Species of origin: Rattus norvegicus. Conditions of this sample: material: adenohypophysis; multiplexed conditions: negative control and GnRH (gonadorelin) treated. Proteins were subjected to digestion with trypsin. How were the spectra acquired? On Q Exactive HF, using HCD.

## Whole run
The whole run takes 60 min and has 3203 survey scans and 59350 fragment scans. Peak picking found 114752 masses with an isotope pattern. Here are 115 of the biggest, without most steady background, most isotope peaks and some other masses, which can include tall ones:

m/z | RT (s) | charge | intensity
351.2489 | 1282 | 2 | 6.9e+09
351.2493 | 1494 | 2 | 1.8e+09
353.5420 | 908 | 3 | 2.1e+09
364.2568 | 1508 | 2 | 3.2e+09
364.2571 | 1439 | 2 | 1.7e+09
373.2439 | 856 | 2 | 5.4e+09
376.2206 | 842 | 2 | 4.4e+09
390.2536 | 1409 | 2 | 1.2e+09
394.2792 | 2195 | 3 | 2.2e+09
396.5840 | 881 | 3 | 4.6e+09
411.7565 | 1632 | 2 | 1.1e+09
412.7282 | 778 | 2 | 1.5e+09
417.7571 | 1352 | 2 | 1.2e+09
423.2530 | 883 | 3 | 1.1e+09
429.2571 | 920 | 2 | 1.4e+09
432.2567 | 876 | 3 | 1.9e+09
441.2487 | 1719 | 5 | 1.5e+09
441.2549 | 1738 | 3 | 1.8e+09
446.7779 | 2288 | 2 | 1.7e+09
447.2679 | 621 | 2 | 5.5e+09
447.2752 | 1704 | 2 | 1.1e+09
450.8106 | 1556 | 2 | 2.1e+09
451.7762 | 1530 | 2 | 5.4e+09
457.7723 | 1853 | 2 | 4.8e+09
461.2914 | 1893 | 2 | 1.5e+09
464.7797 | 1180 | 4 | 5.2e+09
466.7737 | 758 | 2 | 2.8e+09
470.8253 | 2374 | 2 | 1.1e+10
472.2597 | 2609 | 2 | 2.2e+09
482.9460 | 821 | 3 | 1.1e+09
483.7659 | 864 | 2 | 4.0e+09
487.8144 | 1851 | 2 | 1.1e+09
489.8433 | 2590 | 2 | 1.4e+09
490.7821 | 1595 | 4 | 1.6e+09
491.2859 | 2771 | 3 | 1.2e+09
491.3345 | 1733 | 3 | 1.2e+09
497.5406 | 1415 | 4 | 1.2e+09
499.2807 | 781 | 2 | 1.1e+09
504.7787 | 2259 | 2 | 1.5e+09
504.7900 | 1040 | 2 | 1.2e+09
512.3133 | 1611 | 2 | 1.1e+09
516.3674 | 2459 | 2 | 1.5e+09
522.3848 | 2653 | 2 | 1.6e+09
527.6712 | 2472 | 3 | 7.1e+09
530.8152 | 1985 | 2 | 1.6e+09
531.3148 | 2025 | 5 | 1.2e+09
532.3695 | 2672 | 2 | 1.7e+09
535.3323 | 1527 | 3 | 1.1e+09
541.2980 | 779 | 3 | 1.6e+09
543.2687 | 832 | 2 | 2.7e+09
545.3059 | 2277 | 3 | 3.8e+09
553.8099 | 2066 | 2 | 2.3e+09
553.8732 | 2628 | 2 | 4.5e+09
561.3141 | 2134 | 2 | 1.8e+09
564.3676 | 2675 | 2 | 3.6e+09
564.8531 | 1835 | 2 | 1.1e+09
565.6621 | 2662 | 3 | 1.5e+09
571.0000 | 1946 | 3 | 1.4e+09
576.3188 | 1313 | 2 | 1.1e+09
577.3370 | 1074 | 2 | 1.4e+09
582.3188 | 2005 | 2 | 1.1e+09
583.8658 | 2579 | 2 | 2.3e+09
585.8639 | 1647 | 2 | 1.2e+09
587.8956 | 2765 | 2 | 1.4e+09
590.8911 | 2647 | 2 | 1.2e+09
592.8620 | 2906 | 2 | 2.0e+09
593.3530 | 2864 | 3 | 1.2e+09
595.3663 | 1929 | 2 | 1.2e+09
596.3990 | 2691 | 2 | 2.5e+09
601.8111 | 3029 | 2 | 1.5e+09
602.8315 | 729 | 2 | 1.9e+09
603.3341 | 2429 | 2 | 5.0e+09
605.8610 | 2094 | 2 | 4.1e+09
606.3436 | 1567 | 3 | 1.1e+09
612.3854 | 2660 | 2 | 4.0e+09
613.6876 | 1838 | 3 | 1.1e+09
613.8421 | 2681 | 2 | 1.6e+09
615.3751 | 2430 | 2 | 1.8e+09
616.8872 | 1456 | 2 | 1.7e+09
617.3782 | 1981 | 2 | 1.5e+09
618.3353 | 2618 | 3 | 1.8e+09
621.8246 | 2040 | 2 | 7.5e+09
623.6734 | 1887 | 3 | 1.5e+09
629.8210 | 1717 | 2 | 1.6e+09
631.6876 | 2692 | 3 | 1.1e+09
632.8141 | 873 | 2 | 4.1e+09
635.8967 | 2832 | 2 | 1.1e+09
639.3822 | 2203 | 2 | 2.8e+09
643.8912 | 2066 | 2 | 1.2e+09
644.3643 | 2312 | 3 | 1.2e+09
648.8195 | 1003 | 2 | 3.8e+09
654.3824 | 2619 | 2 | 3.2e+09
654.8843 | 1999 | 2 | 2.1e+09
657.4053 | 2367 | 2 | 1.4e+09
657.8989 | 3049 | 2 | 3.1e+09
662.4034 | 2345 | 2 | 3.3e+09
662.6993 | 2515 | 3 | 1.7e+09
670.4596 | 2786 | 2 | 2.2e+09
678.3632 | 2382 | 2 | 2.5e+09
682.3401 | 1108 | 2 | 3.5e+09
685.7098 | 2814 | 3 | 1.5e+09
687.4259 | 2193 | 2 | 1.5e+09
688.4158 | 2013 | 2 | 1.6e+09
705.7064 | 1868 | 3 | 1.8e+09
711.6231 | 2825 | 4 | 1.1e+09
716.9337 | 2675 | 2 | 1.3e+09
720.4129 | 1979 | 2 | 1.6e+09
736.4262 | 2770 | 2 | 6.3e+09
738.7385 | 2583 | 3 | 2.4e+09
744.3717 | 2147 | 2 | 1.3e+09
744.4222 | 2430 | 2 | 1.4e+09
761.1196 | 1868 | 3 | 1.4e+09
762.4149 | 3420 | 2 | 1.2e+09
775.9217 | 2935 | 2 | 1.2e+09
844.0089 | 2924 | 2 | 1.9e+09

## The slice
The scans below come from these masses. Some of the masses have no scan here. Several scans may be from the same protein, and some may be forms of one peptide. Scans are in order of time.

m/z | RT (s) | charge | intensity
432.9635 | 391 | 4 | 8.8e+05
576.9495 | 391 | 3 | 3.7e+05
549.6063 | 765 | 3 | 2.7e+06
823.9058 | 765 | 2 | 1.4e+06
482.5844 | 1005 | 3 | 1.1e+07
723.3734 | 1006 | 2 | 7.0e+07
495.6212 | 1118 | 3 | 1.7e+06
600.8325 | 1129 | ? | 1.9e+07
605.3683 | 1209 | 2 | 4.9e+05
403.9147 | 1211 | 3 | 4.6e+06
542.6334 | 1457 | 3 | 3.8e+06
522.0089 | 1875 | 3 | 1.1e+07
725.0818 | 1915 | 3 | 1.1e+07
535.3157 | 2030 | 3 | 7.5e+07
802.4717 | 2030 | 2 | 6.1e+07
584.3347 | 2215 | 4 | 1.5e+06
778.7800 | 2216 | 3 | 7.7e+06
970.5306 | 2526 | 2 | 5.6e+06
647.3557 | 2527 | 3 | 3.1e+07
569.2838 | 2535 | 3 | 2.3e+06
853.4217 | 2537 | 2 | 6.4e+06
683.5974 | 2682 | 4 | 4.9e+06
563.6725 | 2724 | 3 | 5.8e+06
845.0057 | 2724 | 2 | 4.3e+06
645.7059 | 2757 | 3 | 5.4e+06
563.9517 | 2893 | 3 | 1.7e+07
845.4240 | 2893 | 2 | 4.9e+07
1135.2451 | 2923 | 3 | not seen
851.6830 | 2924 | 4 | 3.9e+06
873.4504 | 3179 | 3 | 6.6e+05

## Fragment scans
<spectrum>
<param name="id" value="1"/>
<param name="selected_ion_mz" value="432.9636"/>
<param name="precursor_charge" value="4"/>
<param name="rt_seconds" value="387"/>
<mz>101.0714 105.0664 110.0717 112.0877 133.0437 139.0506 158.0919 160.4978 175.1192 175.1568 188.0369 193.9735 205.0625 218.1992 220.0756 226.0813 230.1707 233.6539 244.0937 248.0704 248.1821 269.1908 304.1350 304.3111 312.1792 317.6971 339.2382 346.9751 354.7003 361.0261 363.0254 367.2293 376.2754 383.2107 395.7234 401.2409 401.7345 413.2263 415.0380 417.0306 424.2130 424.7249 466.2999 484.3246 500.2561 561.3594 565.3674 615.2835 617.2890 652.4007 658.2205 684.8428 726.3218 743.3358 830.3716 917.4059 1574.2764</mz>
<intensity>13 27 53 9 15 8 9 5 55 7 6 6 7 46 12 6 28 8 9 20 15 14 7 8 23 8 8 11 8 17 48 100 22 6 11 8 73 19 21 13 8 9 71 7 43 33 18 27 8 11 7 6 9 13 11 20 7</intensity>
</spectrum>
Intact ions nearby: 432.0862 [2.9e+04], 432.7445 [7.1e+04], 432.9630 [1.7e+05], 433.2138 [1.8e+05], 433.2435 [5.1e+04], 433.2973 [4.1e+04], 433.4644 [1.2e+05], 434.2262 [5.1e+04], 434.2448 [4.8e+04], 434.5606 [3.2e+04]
Match: (+229.16)-HVVSC(+57.02)SSQDSTHR
Reliability: very strong
Not ruled out: n/a
Protein: DNA repair protein XRCC1 (Xrcc1, Q9ESZ0)
Explained peaks: 367.2293 b1, 466.2999 b2, 175.1192 y1, 110.0717 imm(H), 500.2561 y4, 230.1707 cleaved tag, 615.2835 y5, 312.1792 y2, 248.0704 internal-SC(+57.02), 917.4059 y8, 413.2263 y3, 565.3674 b3, 133.0437 imm(C(cam)), 743.3358 y6, 101.0714 imm(Q), 220.0756 internal-SC(+57.02)-28, 830.3716 y7, 652.4007 b4, 244.0937 internal-QD, 158.0919 y1-17, 726.3218 y6-17, 112.0877 imm(R-17), 317.6971 b4-18^2, 233.6539 b2^2, 339.2382 a1

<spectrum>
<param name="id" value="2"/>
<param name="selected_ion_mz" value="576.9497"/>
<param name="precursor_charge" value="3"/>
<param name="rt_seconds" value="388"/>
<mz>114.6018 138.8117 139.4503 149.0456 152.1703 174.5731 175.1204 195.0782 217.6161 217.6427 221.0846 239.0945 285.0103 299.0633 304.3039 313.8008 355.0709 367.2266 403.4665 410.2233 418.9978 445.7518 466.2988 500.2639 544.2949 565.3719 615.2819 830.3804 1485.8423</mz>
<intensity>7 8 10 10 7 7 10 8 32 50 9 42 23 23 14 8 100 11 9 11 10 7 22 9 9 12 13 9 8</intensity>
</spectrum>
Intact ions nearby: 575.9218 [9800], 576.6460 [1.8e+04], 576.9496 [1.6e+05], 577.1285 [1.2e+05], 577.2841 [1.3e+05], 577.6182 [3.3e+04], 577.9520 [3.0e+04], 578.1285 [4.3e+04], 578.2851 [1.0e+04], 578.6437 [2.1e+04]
The same neutral mass as scan 1, at another charge and at about the same time. The peaks in common include scan 1's b1, b2, b3, y1, y4, y5 and y7.
Match: (+229.16)-HVVSC(+57.02)SSQDSTHR
Reliability: very strong
Not ruled out: n/a
Protein: DNA repair protein XRCC1 (Xrcc1, Q9ESZ0)
Explained peaks: 466.2988 b2, 615.2819 y5, 565.3719 b3, 367.2266 b1, 175.1204 y1, 500.2639 y4, 830.3804 y7

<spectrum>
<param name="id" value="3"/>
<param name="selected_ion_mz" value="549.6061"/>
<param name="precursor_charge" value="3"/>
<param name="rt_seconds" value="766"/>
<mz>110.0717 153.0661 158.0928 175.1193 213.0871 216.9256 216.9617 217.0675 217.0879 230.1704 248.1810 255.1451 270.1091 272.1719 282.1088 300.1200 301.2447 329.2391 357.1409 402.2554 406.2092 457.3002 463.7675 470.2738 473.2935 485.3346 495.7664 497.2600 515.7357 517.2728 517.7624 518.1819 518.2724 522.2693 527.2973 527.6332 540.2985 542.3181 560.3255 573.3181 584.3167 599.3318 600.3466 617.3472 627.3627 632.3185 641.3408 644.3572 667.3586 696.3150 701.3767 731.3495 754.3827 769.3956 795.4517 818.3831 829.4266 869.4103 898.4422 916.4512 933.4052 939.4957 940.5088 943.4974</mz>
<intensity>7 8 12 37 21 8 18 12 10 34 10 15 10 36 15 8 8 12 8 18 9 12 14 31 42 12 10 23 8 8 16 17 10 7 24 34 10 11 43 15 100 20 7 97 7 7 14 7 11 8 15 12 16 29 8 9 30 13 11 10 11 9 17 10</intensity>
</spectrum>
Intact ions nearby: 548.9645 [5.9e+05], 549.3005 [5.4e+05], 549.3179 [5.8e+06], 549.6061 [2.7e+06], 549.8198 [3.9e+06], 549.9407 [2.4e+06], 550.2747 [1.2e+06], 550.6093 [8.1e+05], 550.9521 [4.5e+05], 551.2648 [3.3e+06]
Match: (+229.16)-TAASGPDSM(+15.99)GGPTPR
Reliability: very strong
Not ruled out: n/a
Protein: Protein YIF1 (Yif1a, F7F3S4)
Explained peaks: 584.3167 y6, 617.3472 b5, 560.3255 b4, 473.2935 b3, 175.1193 y1, 272.1719 y2, 230.1704 cleaved tag, 470.2738 y4, 829.4266 b7, 527.2973 y5, 213.0871 internal-PD, 599.3318 b5-18, 402.2554 b2, 754.3827 y8-64, 282.1088 internal-PDS-18, 255.1451 y2-17, 869.4103 y9-64, 158.0928 y1-17, 731.3495 y7, 933.4052 y9, 542.3181 b4-18, 898.4422 b8-18, 270.1091 internal-GPD, 916.4512 b8, 818.3831 y8, 515.7357 y10^2, 357.1409 internal-SGPD, 300.1200 internal-PDS

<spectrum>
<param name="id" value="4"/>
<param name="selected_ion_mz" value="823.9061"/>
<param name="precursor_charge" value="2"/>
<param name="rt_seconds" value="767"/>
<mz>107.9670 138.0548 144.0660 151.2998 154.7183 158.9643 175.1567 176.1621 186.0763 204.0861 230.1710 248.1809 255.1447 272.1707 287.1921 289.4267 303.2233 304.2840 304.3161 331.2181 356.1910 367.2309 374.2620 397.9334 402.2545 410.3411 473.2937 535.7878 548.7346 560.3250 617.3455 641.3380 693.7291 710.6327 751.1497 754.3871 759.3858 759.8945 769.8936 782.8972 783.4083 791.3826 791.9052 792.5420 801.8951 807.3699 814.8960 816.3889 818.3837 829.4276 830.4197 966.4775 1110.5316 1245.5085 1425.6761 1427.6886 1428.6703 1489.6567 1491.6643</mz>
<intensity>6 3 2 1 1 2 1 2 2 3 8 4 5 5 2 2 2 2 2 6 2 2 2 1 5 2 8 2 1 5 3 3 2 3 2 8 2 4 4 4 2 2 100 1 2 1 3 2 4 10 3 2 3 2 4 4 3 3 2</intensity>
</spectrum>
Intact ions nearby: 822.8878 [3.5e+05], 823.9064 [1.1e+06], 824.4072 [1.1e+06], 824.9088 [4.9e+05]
The same neutral mass as scan 3, in a different charge state and at about the same time. Shared peaks include scan 3's b2, b3, b4, b5, b7, y2 and y8.
Match: (+229.16)-TAASGPDSM(+15.99)GGPTPR
Reliability: very strong
Not ruled out: n/a
Protein: Protein YIF1 (Yif1a, F7F3S4)
Explained peaks: 791.9052 parent-64^2, 829.4276 b7, 754.3871 y8-64, 230.1710 cleaved tag, 473.2937 b3, 331.2181 b1, 560.3250 b4, 255.1447 y2-17, 272.1707 y2, 402.2545 b2, 818.3837 y8, 617.3455 b5, 814.8960 parent-18^2, 356.1910 y3-17, 303.2233 a1, 374.2620 a2

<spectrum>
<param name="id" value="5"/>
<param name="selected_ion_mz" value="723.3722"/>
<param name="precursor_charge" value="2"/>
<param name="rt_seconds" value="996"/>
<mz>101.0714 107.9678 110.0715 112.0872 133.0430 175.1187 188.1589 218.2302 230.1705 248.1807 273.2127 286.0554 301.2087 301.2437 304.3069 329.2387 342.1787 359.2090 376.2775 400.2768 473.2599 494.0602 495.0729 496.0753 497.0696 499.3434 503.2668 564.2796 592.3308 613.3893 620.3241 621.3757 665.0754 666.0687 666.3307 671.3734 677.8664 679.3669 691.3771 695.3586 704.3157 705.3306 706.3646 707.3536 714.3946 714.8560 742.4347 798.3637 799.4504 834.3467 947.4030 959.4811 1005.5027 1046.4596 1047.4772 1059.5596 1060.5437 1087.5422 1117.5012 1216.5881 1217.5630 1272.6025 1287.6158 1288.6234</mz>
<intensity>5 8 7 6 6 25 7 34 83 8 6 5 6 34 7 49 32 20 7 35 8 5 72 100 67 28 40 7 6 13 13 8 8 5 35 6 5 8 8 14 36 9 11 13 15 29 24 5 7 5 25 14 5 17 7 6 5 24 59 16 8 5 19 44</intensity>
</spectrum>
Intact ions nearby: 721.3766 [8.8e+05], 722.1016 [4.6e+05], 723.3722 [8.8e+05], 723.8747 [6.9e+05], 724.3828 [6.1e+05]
Match: (+229.16)-VAVNEGC(+57.02)QPSR
Reliability: very strong
Not ruled out: n/a
Protein: Filamin B (Flnb, A0A0G2JXT8)
Explained peaks: 230.1705 cleaved tag, 1117.5012 y10, 329.2387 b1, 704.3157 y6, 400.2768 b2, 301.2437 a1, 342.1787 y3-17, 714.8560 parent-17^2, 499.3434 b3, 175.1187 y1, 947.4030 y8, 1087.5422 b8, 742.4347 b5, 359.2090 y3, 1046.4596 y9, 959.4811 b7, 613.3893 b4, 799.4504 b6, 133.0430 imm(C(cam)), 112.0872 imm(R-17), 101.0714 imm(Q)

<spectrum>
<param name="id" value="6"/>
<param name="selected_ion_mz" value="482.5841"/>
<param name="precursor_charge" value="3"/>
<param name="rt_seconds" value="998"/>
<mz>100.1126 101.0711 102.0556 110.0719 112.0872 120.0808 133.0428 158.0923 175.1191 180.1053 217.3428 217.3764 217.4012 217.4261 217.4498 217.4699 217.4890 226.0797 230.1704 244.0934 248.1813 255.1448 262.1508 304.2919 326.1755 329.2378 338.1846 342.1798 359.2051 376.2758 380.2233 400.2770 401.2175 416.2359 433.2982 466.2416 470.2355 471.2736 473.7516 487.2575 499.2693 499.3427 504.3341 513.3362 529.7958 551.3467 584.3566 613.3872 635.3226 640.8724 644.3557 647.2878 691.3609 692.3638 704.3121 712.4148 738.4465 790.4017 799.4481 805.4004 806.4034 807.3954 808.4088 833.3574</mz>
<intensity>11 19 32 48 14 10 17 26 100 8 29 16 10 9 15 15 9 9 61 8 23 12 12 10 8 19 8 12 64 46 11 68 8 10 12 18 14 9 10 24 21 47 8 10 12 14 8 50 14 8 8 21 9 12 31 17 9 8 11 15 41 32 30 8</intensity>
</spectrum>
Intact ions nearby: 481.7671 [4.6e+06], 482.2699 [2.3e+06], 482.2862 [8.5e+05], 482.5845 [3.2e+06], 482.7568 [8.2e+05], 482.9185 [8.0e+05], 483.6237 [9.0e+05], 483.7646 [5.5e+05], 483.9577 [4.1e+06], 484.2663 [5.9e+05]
The same neutral mass as scan 5, in a different charge state and at about the same time. Shared peaks include scan 5's b1, b2, b3, b4, b6, y1, y3 and y6.
Match: (+229.16)-VAVNEGC(+57.02)QPSR
Reliability: very strong
Not ruled out: n/a
Protein: Filamin B (Flnb, A0A0G2JXT8)
Explained peaks: 175.1191 y1, 400.2770 b2, 359.2051 y3, 230.1704 cleaved tag, 613.3872 b4, 499.3427 b3, 102.0556 imm(E), 704.3121 y6, 158.0923 y1-17, 487.2575 y4, 647.2878 y5, 101.0711 imm(Q), 329.2378 b1, 133.0428 imm(C(cam)), 112.0872 imm(R-17), 470.2355 y4-17, 342.1798 y3-17, 262.1508 y2, 799.4481 b6, 833.3574 y7, 180.1053 y3^2

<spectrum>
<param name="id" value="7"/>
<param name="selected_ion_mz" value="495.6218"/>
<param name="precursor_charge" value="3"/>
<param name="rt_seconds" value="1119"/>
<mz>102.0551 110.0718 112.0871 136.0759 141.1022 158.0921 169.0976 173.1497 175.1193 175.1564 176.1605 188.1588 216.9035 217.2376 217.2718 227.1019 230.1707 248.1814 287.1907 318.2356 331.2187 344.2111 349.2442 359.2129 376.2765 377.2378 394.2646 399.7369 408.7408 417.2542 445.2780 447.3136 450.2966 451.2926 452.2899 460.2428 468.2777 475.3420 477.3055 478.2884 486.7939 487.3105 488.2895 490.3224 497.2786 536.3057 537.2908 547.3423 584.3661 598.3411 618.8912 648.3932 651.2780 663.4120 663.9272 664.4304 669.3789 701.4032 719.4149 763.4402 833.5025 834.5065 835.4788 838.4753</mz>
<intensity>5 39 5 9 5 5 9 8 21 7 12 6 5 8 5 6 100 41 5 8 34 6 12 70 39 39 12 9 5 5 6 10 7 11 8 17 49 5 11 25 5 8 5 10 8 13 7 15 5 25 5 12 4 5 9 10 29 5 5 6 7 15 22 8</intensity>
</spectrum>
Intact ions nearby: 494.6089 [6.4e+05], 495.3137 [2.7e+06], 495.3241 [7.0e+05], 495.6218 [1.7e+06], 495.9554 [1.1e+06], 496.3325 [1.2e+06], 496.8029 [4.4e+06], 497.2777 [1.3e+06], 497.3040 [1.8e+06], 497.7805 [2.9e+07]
Match: (+229.16)-EPAAAPATGNK(+229.16)
Reliability: very strong
Not ruled out: n/a
Protein: 2-oxoglutarate dehydrogenase-like, mitochondrial (Ogdhl, D3ZQD3)
Explained peaks: 230.1707 cleaved tag, 359.2129 b1, 376.2765 y1, 331.2187 a1, 669.3789 b5, 598.3411 b4, 547.3423 y3, 648.3932 y4, 490.3224 y2, 399.7369 y6-18^2, 102.0551 imm(E), 408.7408 y6^2

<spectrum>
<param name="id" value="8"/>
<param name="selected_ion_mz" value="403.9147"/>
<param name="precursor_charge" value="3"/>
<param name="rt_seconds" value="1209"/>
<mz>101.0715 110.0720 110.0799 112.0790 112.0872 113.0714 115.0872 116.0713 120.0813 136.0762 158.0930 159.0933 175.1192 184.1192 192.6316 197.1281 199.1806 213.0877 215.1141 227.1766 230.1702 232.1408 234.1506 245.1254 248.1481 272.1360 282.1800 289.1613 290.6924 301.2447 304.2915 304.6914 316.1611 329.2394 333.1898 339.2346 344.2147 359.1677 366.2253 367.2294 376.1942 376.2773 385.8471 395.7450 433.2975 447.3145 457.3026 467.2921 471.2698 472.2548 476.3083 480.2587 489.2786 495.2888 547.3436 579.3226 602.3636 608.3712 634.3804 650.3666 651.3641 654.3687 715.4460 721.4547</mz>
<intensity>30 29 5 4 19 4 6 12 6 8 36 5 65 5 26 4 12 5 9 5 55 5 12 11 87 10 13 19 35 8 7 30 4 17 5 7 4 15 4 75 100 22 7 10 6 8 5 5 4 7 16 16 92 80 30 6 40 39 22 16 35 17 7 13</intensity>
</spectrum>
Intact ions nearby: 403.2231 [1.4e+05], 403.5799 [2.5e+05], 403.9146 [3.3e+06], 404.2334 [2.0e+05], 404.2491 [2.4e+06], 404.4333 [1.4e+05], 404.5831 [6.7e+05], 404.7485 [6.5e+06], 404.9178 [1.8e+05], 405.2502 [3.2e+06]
Match: (+229.16)-HQLLISGGR
Reliability: very strong
Not ruled out: n/a
Protein: DmX-like protein 1 (Dmxl1, D4AA13)
Explained peaks: 376.1942 y4, 489.2786 y5, 248.1481 b2^2, 495.2888 b2, 367.2294 b1, 175.1192 y1, 230.1702 cleaved tag, 602.3636 y6, 608.3712 b3, 158.0930 y1-17, 304.6914 b3^2, 101.0715 imm(Q), 110.0720 imm(H), 289.1613 y3, 112.0872 imm(R-17), 359.1677 y4-17, 721.4547 b4, 199.1806 internal-LL-28, 272.1360 y3-17, 215.1141 y2-17, 339.2346 a1, 715.4460 y7, 472.2548 y5-17, 232.1408 y2, 227.1766 internal-LL, 467.2921 a2, 184.1192 b1^2, 471.2698 y5-18

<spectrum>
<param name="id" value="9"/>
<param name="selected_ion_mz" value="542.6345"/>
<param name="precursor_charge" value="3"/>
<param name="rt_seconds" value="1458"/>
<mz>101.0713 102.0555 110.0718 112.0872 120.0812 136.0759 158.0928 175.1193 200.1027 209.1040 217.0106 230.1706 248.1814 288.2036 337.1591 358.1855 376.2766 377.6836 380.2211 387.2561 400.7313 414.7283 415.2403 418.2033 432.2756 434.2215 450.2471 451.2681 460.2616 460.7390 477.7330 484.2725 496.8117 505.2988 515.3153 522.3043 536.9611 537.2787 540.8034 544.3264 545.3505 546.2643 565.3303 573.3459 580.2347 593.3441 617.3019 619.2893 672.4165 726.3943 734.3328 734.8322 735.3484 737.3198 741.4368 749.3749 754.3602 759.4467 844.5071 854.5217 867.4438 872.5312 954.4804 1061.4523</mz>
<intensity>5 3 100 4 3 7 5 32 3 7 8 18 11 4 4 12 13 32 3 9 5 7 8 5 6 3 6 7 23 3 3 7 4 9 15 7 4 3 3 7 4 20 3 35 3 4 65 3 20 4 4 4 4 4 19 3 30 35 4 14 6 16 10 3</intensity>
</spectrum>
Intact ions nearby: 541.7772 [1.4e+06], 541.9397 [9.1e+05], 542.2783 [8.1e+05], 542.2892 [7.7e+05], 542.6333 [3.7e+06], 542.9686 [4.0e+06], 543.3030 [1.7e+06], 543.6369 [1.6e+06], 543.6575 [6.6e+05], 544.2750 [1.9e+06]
Match: (+229.16)-TEIVSLHAQQDR
Reliability: very strong
Not ruled out: n/a
Protein: Mitochondrial calcium uniporter regulator 1 (Mcur1, A0ABK0M9Y2)
Explained peaks: 110.0718 imm(H), 617.3019 y5, 573.3459 b3, 759.4467 b5, 175.1193 y1, 377.6836 y6^2, 754.3602 y6, 460.2616 b2, 546.2643 y4, 672.4165 b4, 741.4368 b5-18, 230.1706 cleaved tag, 872.5312 b6, 854.5217 b6-18, 954.4804 y8, 505.2988 b7^2, 209.1040 internal-HA, 867.4438 y7, 450.2471 internal-LHAQ, 418.2033 y3, 101.0713 imm(Q), 158.0928 y1-17, 545.3505 a3, 536.9611 parent-17^3, 112.0872 imm(R-17), 726.3943 b11^2, 102.0555 imm(E), 434.2215 y7^2, 200.1027 internal-AQ

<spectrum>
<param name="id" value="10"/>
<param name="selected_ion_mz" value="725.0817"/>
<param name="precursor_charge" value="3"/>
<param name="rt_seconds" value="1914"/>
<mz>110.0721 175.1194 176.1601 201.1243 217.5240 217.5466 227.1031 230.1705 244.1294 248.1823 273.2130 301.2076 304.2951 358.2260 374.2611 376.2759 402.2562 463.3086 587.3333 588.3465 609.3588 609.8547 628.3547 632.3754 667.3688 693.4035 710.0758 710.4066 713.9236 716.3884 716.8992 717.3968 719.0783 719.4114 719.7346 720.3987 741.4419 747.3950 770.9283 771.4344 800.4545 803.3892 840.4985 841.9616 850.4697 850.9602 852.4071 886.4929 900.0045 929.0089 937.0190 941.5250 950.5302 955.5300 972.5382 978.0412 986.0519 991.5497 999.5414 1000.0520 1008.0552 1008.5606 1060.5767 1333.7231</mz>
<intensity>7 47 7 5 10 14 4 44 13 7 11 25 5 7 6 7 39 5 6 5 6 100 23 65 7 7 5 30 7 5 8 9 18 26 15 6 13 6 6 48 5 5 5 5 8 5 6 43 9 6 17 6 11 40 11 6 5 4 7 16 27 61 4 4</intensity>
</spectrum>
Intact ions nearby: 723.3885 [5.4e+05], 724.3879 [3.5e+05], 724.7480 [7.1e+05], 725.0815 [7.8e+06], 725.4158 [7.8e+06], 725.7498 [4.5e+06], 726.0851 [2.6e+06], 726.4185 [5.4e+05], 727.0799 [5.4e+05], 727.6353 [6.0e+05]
Match: (+229.16)-ATPEIVDNK(+229.16)DGTVTVR
Reliability: very strong
Not ruled out: n/a
Protein: Filamin B (Flnb, A0A0G2JXT8)
Explained peaks: 609.8547 y9^2, 632.3754 y6, 771.4344 b10^2, 175.1194 y1, 230.1705 cleaved tag, 886.4929 y14^2, 955.5300 b7, 402.2562 b2, 719.4114 parent-17^3, 301.2076 b1, 628.3547 b4, 719.0783 parent-18^3, 937.0190 y15^2, 1000.0520 b15^2, 741.4419 b5, 950.5302 b14^2, 273.2130 a1, 717.3968 y11^2 isotope, 900.0045 b13^2, 850.4697 b12^2, 716.8992 y11^2, 713.9236 b9^2, 667.3688 y10^2, 374.2611 a2, 941.5250 b14-18^2, 747.3950 y7, 587.3333 internal-DNK(+229.16), 201.1243 internal-TV, 841.9616 b12-17^2, 840.4985 b6, 227.1031 internal-PE, 991.5497 b15-17^2, 1333.7231 y10

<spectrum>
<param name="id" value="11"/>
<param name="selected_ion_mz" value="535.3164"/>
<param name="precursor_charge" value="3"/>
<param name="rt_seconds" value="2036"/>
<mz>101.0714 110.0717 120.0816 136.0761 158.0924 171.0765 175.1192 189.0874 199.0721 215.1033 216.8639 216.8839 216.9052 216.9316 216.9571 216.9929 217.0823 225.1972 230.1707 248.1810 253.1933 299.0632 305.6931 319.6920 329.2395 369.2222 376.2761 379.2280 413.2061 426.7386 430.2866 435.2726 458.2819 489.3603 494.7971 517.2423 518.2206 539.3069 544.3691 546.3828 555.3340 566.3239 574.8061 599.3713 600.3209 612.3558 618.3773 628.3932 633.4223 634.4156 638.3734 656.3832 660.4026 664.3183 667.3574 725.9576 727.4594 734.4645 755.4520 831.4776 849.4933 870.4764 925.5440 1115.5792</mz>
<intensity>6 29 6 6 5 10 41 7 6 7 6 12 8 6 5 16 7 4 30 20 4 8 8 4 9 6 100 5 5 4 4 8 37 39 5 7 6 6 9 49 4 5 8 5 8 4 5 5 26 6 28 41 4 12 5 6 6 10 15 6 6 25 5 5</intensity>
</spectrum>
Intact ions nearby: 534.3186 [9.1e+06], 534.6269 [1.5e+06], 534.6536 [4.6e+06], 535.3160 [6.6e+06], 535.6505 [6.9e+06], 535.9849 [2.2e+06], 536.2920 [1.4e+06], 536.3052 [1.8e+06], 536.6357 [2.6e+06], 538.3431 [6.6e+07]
Match: (+229.16)-VEPTVDTSGIK(+229.16)
Reliability: very strong
Not ruled out: n/a
Protein: Filamin B (Flnb, A0A0G2JXT8)
Explained peaks: 376.2761 y1, 546.3828 y3, 656.3832 b4, 489.3603 y2, 458.2819 b2, 230.1707 cleaved tag, 638.3734 b4-18, 870.4764 b6, 755.4520 b5, 171.0765 internal-TS-18, 734.4645 y5, 329.2395 b1, 217.0823 internal-DT, 189.0874 internal-TS, 215.1033 internal-VD, 727.4594 a5, 831.4776 y6-18, 199.0721 internal-DT-18, 849.4933 y6, 1115.5792 b9, 413.2061 internal-PTVD, 430.2866 a2, 555.3340 b3

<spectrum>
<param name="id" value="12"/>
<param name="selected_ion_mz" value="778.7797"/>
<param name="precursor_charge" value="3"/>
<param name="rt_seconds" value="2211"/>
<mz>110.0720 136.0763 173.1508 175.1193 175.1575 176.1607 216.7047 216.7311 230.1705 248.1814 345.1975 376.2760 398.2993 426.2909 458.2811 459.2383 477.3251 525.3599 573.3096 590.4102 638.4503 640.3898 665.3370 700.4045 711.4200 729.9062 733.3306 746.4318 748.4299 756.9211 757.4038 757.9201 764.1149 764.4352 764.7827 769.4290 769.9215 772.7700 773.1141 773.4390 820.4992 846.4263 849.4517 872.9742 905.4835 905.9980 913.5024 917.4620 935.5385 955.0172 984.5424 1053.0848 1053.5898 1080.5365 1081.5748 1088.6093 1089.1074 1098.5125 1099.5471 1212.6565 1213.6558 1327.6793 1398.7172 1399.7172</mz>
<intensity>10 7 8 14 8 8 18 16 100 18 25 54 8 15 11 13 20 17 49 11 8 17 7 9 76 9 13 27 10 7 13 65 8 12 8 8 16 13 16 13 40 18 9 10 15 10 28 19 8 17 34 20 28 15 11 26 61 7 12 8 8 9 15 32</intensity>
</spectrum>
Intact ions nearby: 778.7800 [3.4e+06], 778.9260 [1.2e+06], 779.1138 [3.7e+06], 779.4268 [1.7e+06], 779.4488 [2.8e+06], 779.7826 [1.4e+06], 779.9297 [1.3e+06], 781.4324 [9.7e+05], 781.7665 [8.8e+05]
Match: (+229.16)-PVVIC(+57.02)DK(+229.16)EDTETIK(+229.16)
Reliability: very strong
Not ruled out: n/a
Protein: Glutamine--fructose-6-phosphate aminotransferase [isomerizing] 1 (Gfpt1, P82808)
Explained peaks: 230.1705 cleaved tag, 711.4200 y8^2, 757.9201 b9^2, 376.2760 y1, 820.4992 y5, 913.5024 b6, 525.3599 b3, 955.0172 y12^2, 773.1141 parent-17^3, 426.2909 b2, 905.4835 y11^2, 772.7700 parent-18^3, 590.4102 y3, 872.9742 b11^2, 700.4045 b8^2, 638.4503 b4, 398.2993 a2, 935.5385 y6

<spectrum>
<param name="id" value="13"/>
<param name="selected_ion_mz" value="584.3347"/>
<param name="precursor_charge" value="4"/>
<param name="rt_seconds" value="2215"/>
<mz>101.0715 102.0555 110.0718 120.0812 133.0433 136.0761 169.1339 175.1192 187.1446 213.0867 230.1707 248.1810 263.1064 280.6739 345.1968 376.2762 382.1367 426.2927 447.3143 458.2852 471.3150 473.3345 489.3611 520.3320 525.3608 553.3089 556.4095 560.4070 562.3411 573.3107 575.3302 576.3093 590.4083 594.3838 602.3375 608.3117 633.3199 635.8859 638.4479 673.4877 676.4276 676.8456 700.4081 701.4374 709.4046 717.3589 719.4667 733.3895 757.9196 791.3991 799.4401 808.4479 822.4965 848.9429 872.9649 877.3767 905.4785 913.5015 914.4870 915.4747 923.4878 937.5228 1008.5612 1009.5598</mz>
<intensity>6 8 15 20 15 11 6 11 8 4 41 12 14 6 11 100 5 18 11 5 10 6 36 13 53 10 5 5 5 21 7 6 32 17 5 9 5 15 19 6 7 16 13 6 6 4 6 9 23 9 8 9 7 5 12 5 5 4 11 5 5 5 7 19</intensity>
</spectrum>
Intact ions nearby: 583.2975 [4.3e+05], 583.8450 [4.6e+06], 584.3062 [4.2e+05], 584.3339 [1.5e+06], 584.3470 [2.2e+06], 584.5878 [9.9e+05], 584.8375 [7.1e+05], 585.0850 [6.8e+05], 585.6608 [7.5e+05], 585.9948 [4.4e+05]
Same neutral mass as scan 12, at another charge and at about the same time. Recurring here: scan 12's b3, b4, b6, b8^2, b9^2, b11^2, y1 and y3.
Match: (+229.16)-PVVIC(+57.02)DK(+229.16)EDTETIK(+229.16)
Reliability: very strong
Not ruled out: n/a
Protein: Glutamine--fructose-6-phosphate aminotransferase [isomerizing] 1 (Gfpt1, P82808)
Explained peaks: 376.2762 y1, 525.3608 b3, 230.1707 cleaved tag, 489.3611 y2, 590.4083 y3, 757.9196 b9^2, 638.4479 b4, 426.2927 b2, 635.8859 b7^2, 133.0433 imm(C(cam)), 700.4081 b8^2, 872.9649 b11^2, 914.4870 b12-18^2, 808.4479 b10^2, 102.0555 imm(E), 799.4401 b10-18^2, 701.4374 y4-18, 602.3375 internal-DK(+229.16)E, 633.3199 internal-C(+57.02)DK(+229.16), 923.4878 b12^2, 848.9429 y10^2, 717.3589 internal-DK(+229.16)ED, 913.5015 b6

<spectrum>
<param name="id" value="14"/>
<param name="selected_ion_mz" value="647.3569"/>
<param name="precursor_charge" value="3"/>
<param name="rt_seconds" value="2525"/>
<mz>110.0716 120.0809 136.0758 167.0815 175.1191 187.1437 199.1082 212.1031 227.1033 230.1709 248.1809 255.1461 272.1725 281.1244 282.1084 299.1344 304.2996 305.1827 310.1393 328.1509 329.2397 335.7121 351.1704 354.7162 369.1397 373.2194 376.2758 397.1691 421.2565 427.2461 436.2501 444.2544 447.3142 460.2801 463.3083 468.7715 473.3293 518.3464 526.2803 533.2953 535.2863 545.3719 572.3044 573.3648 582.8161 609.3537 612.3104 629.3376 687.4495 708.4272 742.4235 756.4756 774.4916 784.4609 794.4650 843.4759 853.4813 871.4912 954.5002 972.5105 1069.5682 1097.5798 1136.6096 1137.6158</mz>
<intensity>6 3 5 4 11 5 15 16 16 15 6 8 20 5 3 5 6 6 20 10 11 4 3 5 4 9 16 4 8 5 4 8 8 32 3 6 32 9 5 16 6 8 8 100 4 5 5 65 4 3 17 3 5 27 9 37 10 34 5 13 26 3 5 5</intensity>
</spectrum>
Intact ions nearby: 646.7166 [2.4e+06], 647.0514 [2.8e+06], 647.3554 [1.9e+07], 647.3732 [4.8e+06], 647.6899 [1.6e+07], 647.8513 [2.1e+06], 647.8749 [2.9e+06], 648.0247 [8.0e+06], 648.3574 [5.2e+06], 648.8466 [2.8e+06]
Match: (+229.16)-VMLPNSPETLGQATPR
Reliability: very strong
Not ruled out: n/a
Protein: Elongation factor 1-delta (Eef1d, A0A8I6GJH3)
Explained peaks: 573.3648 b3, 629.3376 y6, 843.4759 y8, 871.4912 b6, 460.2801 b2, 784.4609 b5, 1069.5682 y10, 310.1393 internal-PET-18, 272.1725 y2, 742.4235 y7, 227.1033 internal-PE, 212.1031 internal-PN, 199.1082 internal-TP, 230.1709 cleaved tag, 972.5105 y9, 175.1191 y1, 329.2397 b1, 328.1509 internal-PET, 853.4813 b6-18, 373.2194 y3, 444.2544 y4, 545.3719 a3, 255.1461 y2-17, 535.2863 y10^2, 954.5002 y9-18, 612.3104 y6-17, 299.1344 internal-PNS, 526.2803 y10-18^2, 281.1244 internal-PNS-18, 1097.5798 b8

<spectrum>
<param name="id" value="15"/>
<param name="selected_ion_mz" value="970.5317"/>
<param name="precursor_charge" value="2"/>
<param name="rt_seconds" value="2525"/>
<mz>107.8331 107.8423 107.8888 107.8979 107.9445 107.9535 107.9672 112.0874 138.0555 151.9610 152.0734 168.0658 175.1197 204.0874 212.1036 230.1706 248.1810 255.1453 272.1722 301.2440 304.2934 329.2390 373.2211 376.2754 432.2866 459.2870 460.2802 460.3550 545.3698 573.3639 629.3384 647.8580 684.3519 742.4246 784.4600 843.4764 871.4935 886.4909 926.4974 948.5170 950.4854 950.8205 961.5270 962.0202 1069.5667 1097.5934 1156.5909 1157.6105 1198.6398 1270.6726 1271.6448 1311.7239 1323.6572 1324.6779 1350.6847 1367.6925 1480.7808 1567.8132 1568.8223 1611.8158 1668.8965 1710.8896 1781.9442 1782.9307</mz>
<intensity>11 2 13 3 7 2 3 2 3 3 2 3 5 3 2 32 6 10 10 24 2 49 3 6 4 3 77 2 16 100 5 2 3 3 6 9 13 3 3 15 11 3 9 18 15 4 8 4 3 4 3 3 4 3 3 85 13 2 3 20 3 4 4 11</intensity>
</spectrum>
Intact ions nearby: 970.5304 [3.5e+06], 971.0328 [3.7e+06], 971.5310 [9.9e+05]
The same neutral mass as scan 14, at another charge and at about the same time. Recurring here: scan 14's b8, y1, y2, y3, y6, y7, y8 and y10.
Match: (+229.16)-VMLPNSPETLGQATPR
Reliability: very strong
Not ruled out: n/a
Protein: Elongation factor 1-delta (Eef1d, A0A8I6GJH3)
Explained peaks: 573.3639 b3, 1367.6925 y13, 460.2802 b2, 329.2390 b1, 230.1706 cleaved tag, 301.2440 a1, 1611.8158 y15, 962.0202 parent-17^2, 545.3698 a3, 1069.5667 y10, 1480.7808 y14, 871.4935 b6, 255.1453 y2-17, 272.1722 y2, 961.5270 parent-18^2, 843.4764 y8, 1156.5909 y11, 784.4600 b5, 629.3384 y6, 175.1197 y1, 1097.5934 b8, 432.2866 a2, 684.3519 y13^2, 373.2211 y3, 742.4246 y7, 1668.8965 b14, 1311.7239 b10, 1198.6398 b9, 212.1036 internal-PN, 112.0874 imm(R-17)

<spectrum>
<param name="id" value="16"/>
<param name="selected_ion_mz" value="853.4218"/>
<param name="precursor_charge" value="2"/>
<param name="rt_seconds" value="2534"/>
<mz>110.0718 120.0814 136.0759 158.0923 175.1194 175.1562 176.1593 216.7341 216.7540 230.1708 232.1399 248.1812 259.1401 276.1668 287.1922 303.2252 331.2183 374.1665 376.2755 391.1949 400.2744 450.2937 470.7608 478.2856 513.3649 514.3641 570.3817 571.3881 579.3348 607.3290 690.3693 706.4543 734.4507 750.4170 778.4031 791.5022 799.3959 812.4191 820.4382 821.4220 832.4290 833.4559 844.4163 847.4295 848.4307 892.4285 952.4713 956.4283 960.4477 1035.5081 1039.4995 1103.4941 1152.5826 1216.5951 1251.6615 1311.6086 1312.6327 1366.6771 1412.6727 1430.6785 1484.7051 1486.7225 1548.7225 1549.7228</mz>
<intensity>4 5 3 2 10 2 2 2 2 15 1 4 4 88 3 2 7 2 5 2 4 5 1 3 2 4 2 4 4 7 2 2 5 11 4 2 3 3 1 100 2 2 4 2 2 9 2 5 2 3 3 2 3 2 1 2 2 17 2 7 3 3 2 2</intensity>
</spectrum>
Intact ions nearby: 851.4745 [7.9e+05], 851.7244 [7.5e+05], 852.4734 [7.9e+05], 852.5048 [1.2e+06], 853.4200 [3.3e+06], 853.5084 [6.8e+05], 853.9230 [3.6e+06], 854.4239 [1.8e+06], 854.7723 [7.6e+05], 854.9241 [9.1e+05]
Match: (+229.16)-TFEM(+15.99)SDFIVDTR
Reliability: very strong
Not ruled out: n/a
Protein: Filamin B (Flnb, A0A0G2JXT8)
Explained peaks: 821.4220 parent-64^2, 276.1668 y2, 1366.6771 b10-64, 230.1708 cleaved tag, 750.4170 y6, 175.1194 y1, 892.4285 b6-64, 331.2183 b1, 607.3290 b3, 1430.6785 b10, 450.2937 a2, 120.0814 imm(F), 956.4283 b6, 259.1401 y2-17, 579.3348 a3, 844.4163 parent-18^2, 478.2856 b2, 1039.4995 b7-64, 1035.5081 y9-64, 1152.5826 b8-64, 1103.4941 b7, 303.2252 a1, 952.4713 y8, 690.3693 b4-64, 391.1949 y3, 1412.6727 b10-18, 847.4295 y7-18, 158.0923 y1-17, 374.1665 y3-17

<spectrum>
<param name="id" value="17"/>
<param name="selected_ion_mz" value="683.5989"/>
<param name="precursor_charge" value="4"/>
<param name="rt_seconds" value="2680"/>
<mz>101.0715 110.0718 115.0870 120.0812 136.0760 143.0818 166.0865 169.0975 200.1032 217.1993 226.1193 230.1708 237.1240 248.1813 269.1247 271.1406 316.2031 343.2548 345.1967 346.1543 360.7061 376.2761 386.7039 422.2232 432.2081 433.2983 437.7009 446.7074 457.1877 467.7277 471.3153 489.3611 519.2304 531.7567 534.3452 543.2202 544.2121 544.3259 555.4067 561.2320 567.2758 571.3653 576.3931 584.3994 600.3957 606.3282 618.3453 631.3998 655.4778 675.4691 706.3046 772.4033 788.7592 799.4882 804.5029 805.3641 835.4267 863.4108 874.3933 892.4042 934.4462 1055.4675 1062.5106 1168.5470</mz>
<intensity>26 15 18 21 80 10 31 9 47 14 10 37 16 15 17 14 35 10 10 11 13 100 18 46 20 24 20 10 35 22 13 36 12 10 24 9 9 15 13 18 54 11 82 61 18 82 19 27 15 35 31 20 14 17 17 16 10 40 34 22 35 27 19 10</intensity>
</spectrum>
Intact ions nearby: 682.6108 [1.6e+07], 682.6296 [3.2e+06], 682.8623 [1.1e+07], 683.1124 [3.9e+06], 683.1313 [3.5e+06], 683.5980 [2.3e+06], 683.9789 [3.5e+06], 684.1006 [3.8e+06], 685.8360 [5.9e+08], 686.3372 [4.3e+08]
Match: (+229.16)-N(+0.98)GSC(+57.02)GVSYIAQEPGNYEVSIK(+229.16)
Reliability: very strong
Not ruled out: n/a
Protein: Filamin B (Flnb, A0A0G2JXT8)
Explained peaks: 376.2761 y1, 576.3931 y3, 136.0760 imm(Y), 230.1708 cleaved tag, 489.3611 y2, 874.3933 b7-18, 706.3046 b5, 1055.4675 b8, 101.0715 imm(Q), 892.4042 b7, 618.3453 y9^2, 561.2320 internal-PGNYE, 269.1247 internal-PGN, 804.5029 y5, 805.3641 b6, 345.1967 b1, 1168.5470 b9

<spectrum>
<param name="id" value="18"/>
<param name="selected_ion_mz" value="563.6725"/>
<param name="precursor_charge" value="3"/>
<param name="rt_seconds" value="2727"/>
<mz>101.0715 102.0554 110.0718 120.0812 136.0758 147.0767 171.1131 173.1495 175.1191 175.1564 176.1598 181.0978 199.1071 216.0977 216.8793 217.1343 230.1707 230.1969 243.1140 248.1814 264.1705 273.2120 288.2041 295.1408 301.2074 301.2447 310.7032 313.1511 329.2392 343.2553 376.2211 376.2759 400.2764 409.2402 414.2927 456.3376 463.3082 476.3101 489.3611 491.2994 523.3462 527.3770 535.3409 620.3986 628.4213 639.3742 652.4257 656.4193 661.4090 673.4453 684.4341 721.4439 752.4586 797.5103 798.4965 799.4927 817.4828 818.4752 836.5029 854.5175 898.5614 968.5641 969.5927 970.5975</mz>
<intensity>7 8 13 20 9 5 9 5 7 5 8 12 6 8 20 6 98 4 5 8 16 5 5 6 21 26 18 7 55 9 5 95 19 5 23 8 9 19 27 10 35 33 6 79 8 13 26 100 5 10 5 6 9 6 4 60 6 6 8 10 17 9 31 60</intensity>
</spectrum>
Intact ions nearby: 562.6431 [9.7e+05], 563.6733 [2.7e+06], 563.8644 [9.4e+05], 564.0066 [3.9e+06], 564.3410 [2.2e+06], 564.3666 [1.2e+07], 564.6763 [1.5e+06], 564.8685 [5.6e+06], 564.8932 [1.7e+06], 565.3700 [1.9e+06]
Match: (+229.16)-ALLEPTNTPFK(+229.16)
Reliability: very strong
Not ruled out: n/a
Protein: DmX-like protein 1 (Dmxl1, D4AA13)
Explained peaks: 656.4193 b4, 230.1707 cleaved tag, 376.2759 y1, 620.3986 y3, 523.3462 y2, 527.3770 b3, 414.2927 b2, 301.2074 b1, 120.0812 imm(F), 310.7032 y3^2, 854.5175 b6, 968.5641 b7, 836.5029 b6-18, 628.4213 a4, 102.0554 imm(E), 313.1511 internal-PTN, 817.4828 y5-18, 721.4439 y4, 295.1408 internal-PTN-18, 273.2120 a1, 409.2402 y5-18^2

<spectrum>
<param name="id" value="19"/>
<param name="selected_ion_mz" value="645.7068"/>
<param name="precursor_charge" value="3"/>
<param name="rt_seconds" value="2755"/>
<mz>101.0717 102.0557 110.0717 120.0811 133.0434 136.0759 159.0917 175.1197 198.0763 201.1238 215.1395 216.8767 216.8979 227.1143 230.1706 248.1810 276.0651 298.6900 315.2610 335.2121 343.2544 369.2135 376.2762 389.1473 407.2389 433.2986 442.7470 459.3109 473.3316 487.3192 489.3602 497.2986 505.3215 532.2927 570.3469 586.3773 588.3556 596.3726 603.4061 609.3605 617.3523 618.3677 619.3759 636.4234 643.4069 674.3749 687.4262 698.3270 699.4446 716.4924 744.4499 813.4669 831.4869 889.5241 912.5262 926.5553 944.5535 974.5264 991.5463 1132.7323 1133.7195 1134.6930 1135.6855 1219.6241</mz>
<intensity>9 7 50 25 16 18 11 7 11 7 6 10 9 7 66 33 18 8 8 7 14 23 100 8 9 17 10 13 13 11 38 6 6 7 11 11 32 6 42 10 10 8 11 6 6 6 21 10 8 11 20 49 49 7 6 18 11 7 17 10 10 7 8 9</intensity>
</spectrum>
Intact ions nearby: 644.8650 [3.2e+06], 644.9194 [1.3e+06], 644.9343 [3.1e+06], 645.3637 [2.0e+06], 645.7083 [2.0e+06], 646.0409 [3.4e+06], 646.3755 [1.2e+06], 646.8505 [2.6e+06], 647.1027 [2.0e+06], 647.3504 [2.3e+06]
Match: (+229.16)-SVATVGSIC(+57.02)DLNLK(+229.16)
Reliability: very strong
Not ruled out: n/a
Protein: Filamin B (Flnb, A0A0G2JXT8)
Explained peaks: 376.2762 y1, 230.1706 cleaved tag, 813.4669 b7-18, 831.4869 b7, 603.4061 y3, 489.3602 y2, 588.3556 b4, 687.4262 b5, 744.4499 b6, 276.0651 internal-C(+57.02)D, 926.5553 b8-18, 991.5463 y6, 133.0434 imm(C(cam)), 459.3109 a3, 570.3469 b4-18, 716.4924 y4, 586.3773 y3-17, 944.5535 b8, 1219.6241 b10, 389.1473 internal-IC(+57.02)D, 974.5264 y6-17, 201.1238 internal-TV, 674.3749 y10^2

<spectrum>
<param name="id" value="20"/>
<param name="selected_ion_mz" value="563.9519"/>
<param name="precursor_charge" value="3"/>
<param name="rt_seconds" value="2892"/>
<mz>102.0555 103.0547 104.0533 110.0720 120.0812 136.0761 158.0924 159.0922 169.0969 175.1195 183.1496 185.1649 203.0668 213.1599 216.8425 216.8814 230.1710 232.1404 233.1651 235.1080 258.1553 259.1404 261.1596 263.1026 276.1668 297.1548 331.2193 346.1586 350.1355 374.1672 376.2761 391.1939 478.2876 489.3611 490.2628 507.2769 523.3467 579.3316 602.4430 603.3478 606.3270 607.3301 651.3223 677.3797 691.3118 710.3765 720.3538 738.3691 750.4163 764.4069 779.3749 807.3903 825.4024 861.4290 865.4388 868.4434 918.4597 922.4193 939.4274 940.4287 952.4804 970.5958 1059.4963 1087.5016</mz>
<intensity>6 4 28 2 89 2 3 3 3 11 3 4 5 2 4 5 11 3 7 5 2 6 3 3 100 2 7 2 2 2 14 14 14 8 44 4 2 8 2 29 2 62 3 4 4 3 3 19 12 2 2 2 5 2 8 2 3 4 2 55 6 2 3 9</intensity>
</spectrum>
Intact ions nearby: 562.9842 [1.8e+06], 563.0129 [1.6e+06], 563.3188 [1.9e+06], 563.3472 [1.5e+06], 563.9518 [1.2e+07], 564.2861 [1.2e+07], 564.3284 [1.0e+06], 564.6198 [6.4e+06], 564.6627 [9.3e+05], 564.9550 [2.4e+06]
Compared with scan 16, the neutral mass is about 16.00 Da lighter. Recurring here: scan 16's b1, b2, b3, y1, y2, y3, y6 and y8. Shifted by that mass: that scan's b6 to 940.4287, b7 to 1087.5016.
Match: (+229.16)-TFEMSDFIVDTR
Reliability: very strong
Not ruled out: n/a
Protein: Filamin B (Flnb, A0A0G2JXT8)
Explained peaks: 276.1668 y2, 120.0812 imm(F), 607.3301 b3, 940.4287 b6, 490.2628 y4, 603.3478 y5, 104.0533 imm(M), 738.3691 b4, 391.1939 y3, 478.2876 b2, 750.4163 y6, 175.1195 y1, 230.1710 cleaved tag, 1087.5016 b7, 579.3316 a3, 865.4388 y7, 233.1651 internal-FI-28, 331.2193 b1, 102.0555 imm(E), 952.4804 y8, 259.1404 y2-17, 235.1080 internal-DF-28, 203.0668 internal-SD, 825.4024 b5, 185.1649 internal-IV-28, 922.4193 b6-18, 158.0924 y1-17, 263.1026 internal-DF, 710.3765 a4, 720.3538 b4-18, 261.1596 internal-FI, 258.1553 y2-18, 374.1672 y3-17, 807.3903 b5-18, 350.1355 internal-SDF, 213.1599 internal-IV

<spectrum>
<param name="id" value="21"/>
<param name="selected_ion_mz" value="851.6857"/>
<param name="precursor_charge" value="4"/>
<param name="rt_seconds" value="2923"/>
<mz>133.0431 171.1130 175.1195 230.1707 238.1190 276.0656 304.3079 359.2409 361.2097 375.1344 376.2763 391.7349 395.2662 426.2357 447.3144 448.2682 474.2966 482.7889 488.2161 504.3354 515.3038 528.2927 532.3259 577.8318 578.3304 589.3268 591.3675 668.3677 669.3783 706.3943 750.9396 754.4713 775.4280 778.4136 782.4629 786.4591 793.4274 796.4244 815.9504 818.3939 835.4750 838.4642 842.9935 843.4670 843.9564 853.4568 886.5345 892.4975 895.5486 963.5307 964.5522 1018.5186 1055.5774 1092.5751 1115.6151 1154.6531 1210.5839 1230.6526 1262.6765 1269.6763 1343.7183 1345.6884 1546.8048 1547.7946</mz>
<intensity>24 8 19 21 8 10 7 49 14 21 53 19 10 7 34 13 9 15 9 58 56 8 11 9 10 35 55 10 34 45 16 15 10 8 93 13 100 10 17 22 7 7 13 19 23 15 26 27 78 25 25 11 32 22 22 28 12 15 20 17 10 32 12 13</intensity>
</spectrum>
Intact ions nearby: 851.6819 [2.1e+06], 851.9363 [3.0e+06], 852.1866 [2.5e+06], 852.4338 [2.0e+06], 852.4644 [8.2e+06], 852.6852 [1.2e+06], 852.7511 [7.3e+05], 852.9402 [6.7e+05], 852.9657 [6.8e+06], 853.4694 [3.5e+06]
Match: (+229.16)-VGEPGILC(+57.02)VDC(+57.02)SEAGPGTLGLEAVSDSGAK(+229.16)
Reliability: very strong
Not ruled out: n/a
Protein: Filamin B (Flnb, A0A0G2JXT8)
Explained peaks: 793.4274 y6, 782.4629 b6, 895.5486 b7, 504.3354 y3, 515.3038 b3, 591.3675 y4, 376.2763 y1, 706.3943 y5, 447.3144 y2, 669.3783 b5, 1055.5774 b8, 1154.6531 b9, 892.4975 y7, 963.5307 y8, 133.0431 imm(C(cam)), 1092.5751 y9, 375.1344 internal-C(+57.02)VD, 230.1707 cleaved tag, 1262.6765 y11, 815.9504 y15^2, 1269.6763 b10, 754.4713 a6, 276.0656 internal-DC(+57.02), 488.2161 internal-LC(+57.02)VD, 171.1130 internal-GI, 426.2357 internal-PGTLG

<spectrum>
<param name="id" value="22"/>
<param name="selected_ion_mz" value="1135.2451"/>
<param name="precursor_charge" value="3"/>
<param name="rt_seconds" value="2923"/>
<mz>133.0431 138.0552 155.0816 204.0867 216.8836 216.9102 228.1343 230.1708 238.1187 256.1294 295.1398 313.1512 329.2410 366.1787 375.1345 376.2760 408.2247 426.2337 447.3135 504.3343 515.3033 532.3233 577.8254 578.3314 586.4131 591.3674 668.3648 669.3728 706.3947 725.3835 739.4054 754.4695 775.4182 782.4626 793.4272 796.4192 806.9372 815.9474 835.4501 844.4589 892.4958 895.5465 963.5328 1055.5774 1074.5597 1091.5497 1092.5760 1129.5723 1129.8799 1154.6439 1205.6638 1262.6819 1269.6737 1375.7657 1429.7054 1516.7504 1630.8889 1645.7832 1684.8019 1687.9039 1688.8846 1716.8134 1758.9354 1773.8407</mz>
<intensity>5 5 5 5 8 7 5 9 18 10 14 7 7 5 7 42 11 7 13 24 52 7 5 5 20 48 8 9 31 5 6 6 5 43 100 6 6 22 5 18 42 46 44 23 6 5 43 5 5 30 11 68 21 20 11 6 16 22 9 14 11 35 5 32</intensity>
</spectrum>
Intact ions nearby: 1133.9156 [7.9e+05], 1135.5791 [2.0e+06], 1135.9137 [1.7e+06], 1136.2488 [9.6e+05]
Same neutral mass as scan 21, in a different charge state and at about the same time. The peaks in common include that scan's y4, y5, y6, y7, y8, y9, y11 and y15^2.
Match: (+229.16)-VGEPGILC(+57.02)VDC(+57.02)SEAGPGTLGLEAVSDSGAK(+229.16)
Reliability: very strong
Not ruled out: n/a
Protein: Filamin B (Flnb, A0A0G2JXT8)
Explained peaks: 793.4272 y6, 1262.6819 y11, 515.3033 b3, 591.3674 y4, 895.5465 b7, 963.5328 y8, 782.4626 b6, 1092.5760 y9, 892.4958 y7, 376.2760 y1, 1716.8134 b14, 1773.8407 b15, 706.3947 y5, 1154.6439 b9, 504.3343 y3, 1055.5774 b8, 815.9474 y15^2, 1645.7832 b13, 1269.6737 b10, 1375.7657 y12, 238.1187 internal-PGT-18, 844.4589 y16^2, 1630.8889 y15, 1687.9039 y16, 447.3135 y2, 1429.7054 b11, 1205.6638 y10, 256.1294 internal-PGT, 230.1708 cleaved tag, 669.3728 b5, 426.2337 internal-PGTLG, 329.2410 b1, 313.1512 internal-GPGT, 375.1345 internal-C(+57.02)VD, 806.9372 y15-18^2, 1516.7504 b12, 754.4695 a6, 1074.5597 y9-18, 1758.9354 y17, 133.0431 imm(C(cam)), 1129.5723 parent-17^3, 835.4501 y16-18^2, 775.4182 y6-18, 155.0816 internal-PG

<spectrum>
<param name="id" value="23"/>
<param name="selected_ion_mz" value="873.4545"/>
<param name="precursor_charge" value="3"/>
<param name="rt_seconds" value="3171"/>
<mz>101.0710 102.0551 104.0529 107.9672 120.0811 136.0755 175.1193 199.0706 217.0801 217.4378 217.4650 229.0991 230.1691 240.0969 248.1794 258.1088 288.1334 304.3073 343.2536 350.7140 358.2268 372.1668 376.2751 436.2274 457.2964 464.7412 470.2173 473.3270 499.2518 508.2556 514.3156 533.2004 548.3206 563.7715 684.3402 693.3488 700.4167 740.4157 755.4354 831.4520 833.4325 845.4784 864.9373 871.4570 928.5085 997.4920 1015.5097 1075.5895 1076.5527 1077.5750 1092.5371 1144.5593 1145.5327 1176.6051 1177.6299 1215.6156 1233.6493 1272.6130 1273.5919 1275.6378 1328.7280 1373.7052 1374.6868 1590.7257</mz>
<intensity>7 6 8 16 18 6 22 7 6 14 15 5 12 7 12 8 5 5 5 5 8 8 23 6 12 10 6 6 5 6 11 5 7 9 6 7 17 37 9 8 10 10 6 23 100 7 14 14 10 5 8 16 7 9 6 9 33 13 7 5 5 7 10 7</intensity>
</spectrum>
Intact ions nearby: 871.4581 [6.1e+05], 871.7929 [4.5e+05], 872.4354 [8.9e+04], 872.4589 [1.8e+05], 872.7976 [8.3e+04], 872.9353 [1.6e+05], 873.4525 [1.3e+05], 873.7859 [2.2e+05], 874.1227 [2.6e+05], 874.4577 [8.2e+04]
Match: (+229.16)-QVGPEMGSEQLGTFPMPILMAR
Reliability: very strong
Not ruled out: n/a
Protein: Mitoguardin 2 (Miga2, A6JTY1)
Explained peaks: 928.5085 y8, 740.4157 b5, 1233.6493 y11, 871.4570 b6, 175.1193 y1, 120.0811 imm(F), 700.4167 y6, 1144.5593 b9, 1075.5895 y9, 1015.5097 b8, 1272.6130 b10, 457.2964 b2, 230.1691 cleaved tag, 514.3156 b3, 1215.6156 y11-18, 1176.6051 y10, 358.2268 b1, 104.0529 imm(M), 831.4520 y7, 258.1088 internal-EQ, 997.4920 b8-18, 199.0706 internal-SE-18, 240.0969 internal-EQ-18, 101.0710 imm(Q), 102.0551 imm(E), 217.0801 internal-SE, 229.0991 internal-PM, 1328.7280 y12-18, 350.7140 y6^2

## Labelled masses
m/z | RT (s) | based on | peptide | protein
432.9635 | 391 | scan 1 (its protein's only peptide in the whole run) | (+229.16)-HVVSC(+57.02)SSQDSTHR | Xrcc1 (rests on one peptide)
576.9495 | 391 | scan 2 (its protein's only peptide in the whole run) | (+229.16)-HVVSC(+57.02)SSQDSTHR | Xrcc1 (rests on one peptide)
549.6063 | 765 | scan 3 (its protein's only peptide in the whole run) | (+229.16)-TAASGPDSM(+15.99)GGPTPR | Yif1a (rests on one peptide)
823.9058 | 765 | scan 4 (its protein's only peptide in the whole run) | (+229.16)-TAASGPDSM(+15.99)GGPTPR | Yif1a (rests on one peptide)
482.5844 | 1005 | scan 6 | (+229.16)-VAVNEGC(+57.02)QPSR | Flnb
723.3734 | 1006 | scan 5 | (+229.16)-VAVNEGC(+57.02)QPSR | Flnb
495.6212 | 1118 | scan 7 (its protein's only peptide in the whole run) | (+229.16)-EPAAAPATGNK(+229.16) | Ogdhl (rests on one peptide)
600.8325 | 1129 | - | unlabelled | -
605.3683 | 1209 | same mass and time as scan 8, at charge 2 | (+229.16)-HQLLISGGR | Dmxl1
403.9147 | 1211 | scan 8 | (+229.16)-HQLLISGGR | Dmxl1
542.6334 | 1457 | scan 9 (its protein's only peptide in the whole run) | (+229.16)-TEIVSLHAQQDR | Mcur1 (rests on one peptide)
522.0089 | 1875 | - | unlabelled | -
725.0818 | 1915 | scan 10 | (+229.16)-ATPEIVDNK(+229.16)DGTVTVR | Flnb
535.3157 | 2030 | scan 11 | (+229.16)-VEPTVDTSGIK(+229.16) | Flnb
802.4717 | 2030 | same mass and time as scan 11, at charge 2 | (+229.16)-VEPTVDTSGIK(+229.16) | Flnb
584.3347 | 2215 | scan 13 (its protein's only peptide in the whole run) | (+229.16)-PVVIC(+57.02)DK(+229.16)EDTETIK(+229.16) | Gfpt1 (rests on one peptide)
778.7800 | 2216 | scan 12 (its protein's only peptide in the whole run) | (+229.16)-PVVIC(+57.02)DK(+229.16)EDTETIK(+229.16) | Gfpt1 (rests on one peptide)
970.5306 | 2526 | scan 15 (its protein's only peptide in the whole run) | (+229.16)-VMLPNSPETLGQATPR | Eef1d (rests on one peptide)
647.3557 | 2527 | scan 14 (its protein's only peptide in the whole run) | (+229.16)-VMLPNSPETLGQATPR | Eef1d (rests on one peptide)
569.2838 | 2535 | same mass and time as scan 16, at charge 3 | (+229.16)-TFEM(+15.99)SDFIVDTR | Flnb
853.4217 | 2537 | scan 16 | (+229.16)-TFEM(+15.99)SDFIVDTR | Flnb
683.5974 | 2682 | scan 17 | (+229.16)-N(+0.98)GSC(+57.02)GVSYIAQEPGNYEVSIK(+229.16) | Flnb
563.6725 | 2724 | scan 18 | (+229.16)-ALLEPTNTPFK(+229.16) | Dmxl1
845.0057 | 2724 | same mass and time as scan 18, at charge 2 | (+229.16)-ALLEPTNTPFK(+229.16) | Dmxl1
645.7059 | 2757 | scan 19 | (+229.16)-SVATVGSIC(+57.02)DLNLK(+229.16) | Flnb
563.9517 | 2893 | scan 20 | (+229.16)-TFEMSDFIVDTR | Flnb
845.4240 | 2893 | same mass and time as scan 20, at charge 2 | (+229.16)-TFEMSDFIVDTR | Flnb
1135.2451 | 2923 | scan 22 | (+229.16)-VGEPGILC(+57.02)VDC(+57.02)SEAGPGTLGLEAVSDSGAK(+229.16) | Flnb
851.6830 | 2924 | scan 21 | (+229.16)-VGEPGILC(+57.02)VDC(+57.02)SEAGPGTLGLEAVSDSGAK(+229.16) | Flnb
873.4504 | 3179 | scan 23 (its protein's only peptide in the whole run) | (+229.16)-QVGPEMGSEQLGTFPMPILMAR | Miga2 (rests on one peptide)

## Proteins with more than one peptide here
- Scans 5, 6, 10, 11, 16, 17, 19, 20, 21 and 22: 7 peptides of Filamin B (Flnb, A0A0G2JXT8). These scans cover residues 1148-1177, 1222-1232, 1320-1330, 1772-1787, 2017-2028, 2107-2120 and 2245-2265 of its 2602 residues.
- Scans 8 and 18: 2 peptides of DmX-like protein 1 (Dmxl1, D4AA13). These scans cover residues 2571-2581 and 2918-2926 of its 3047 residues.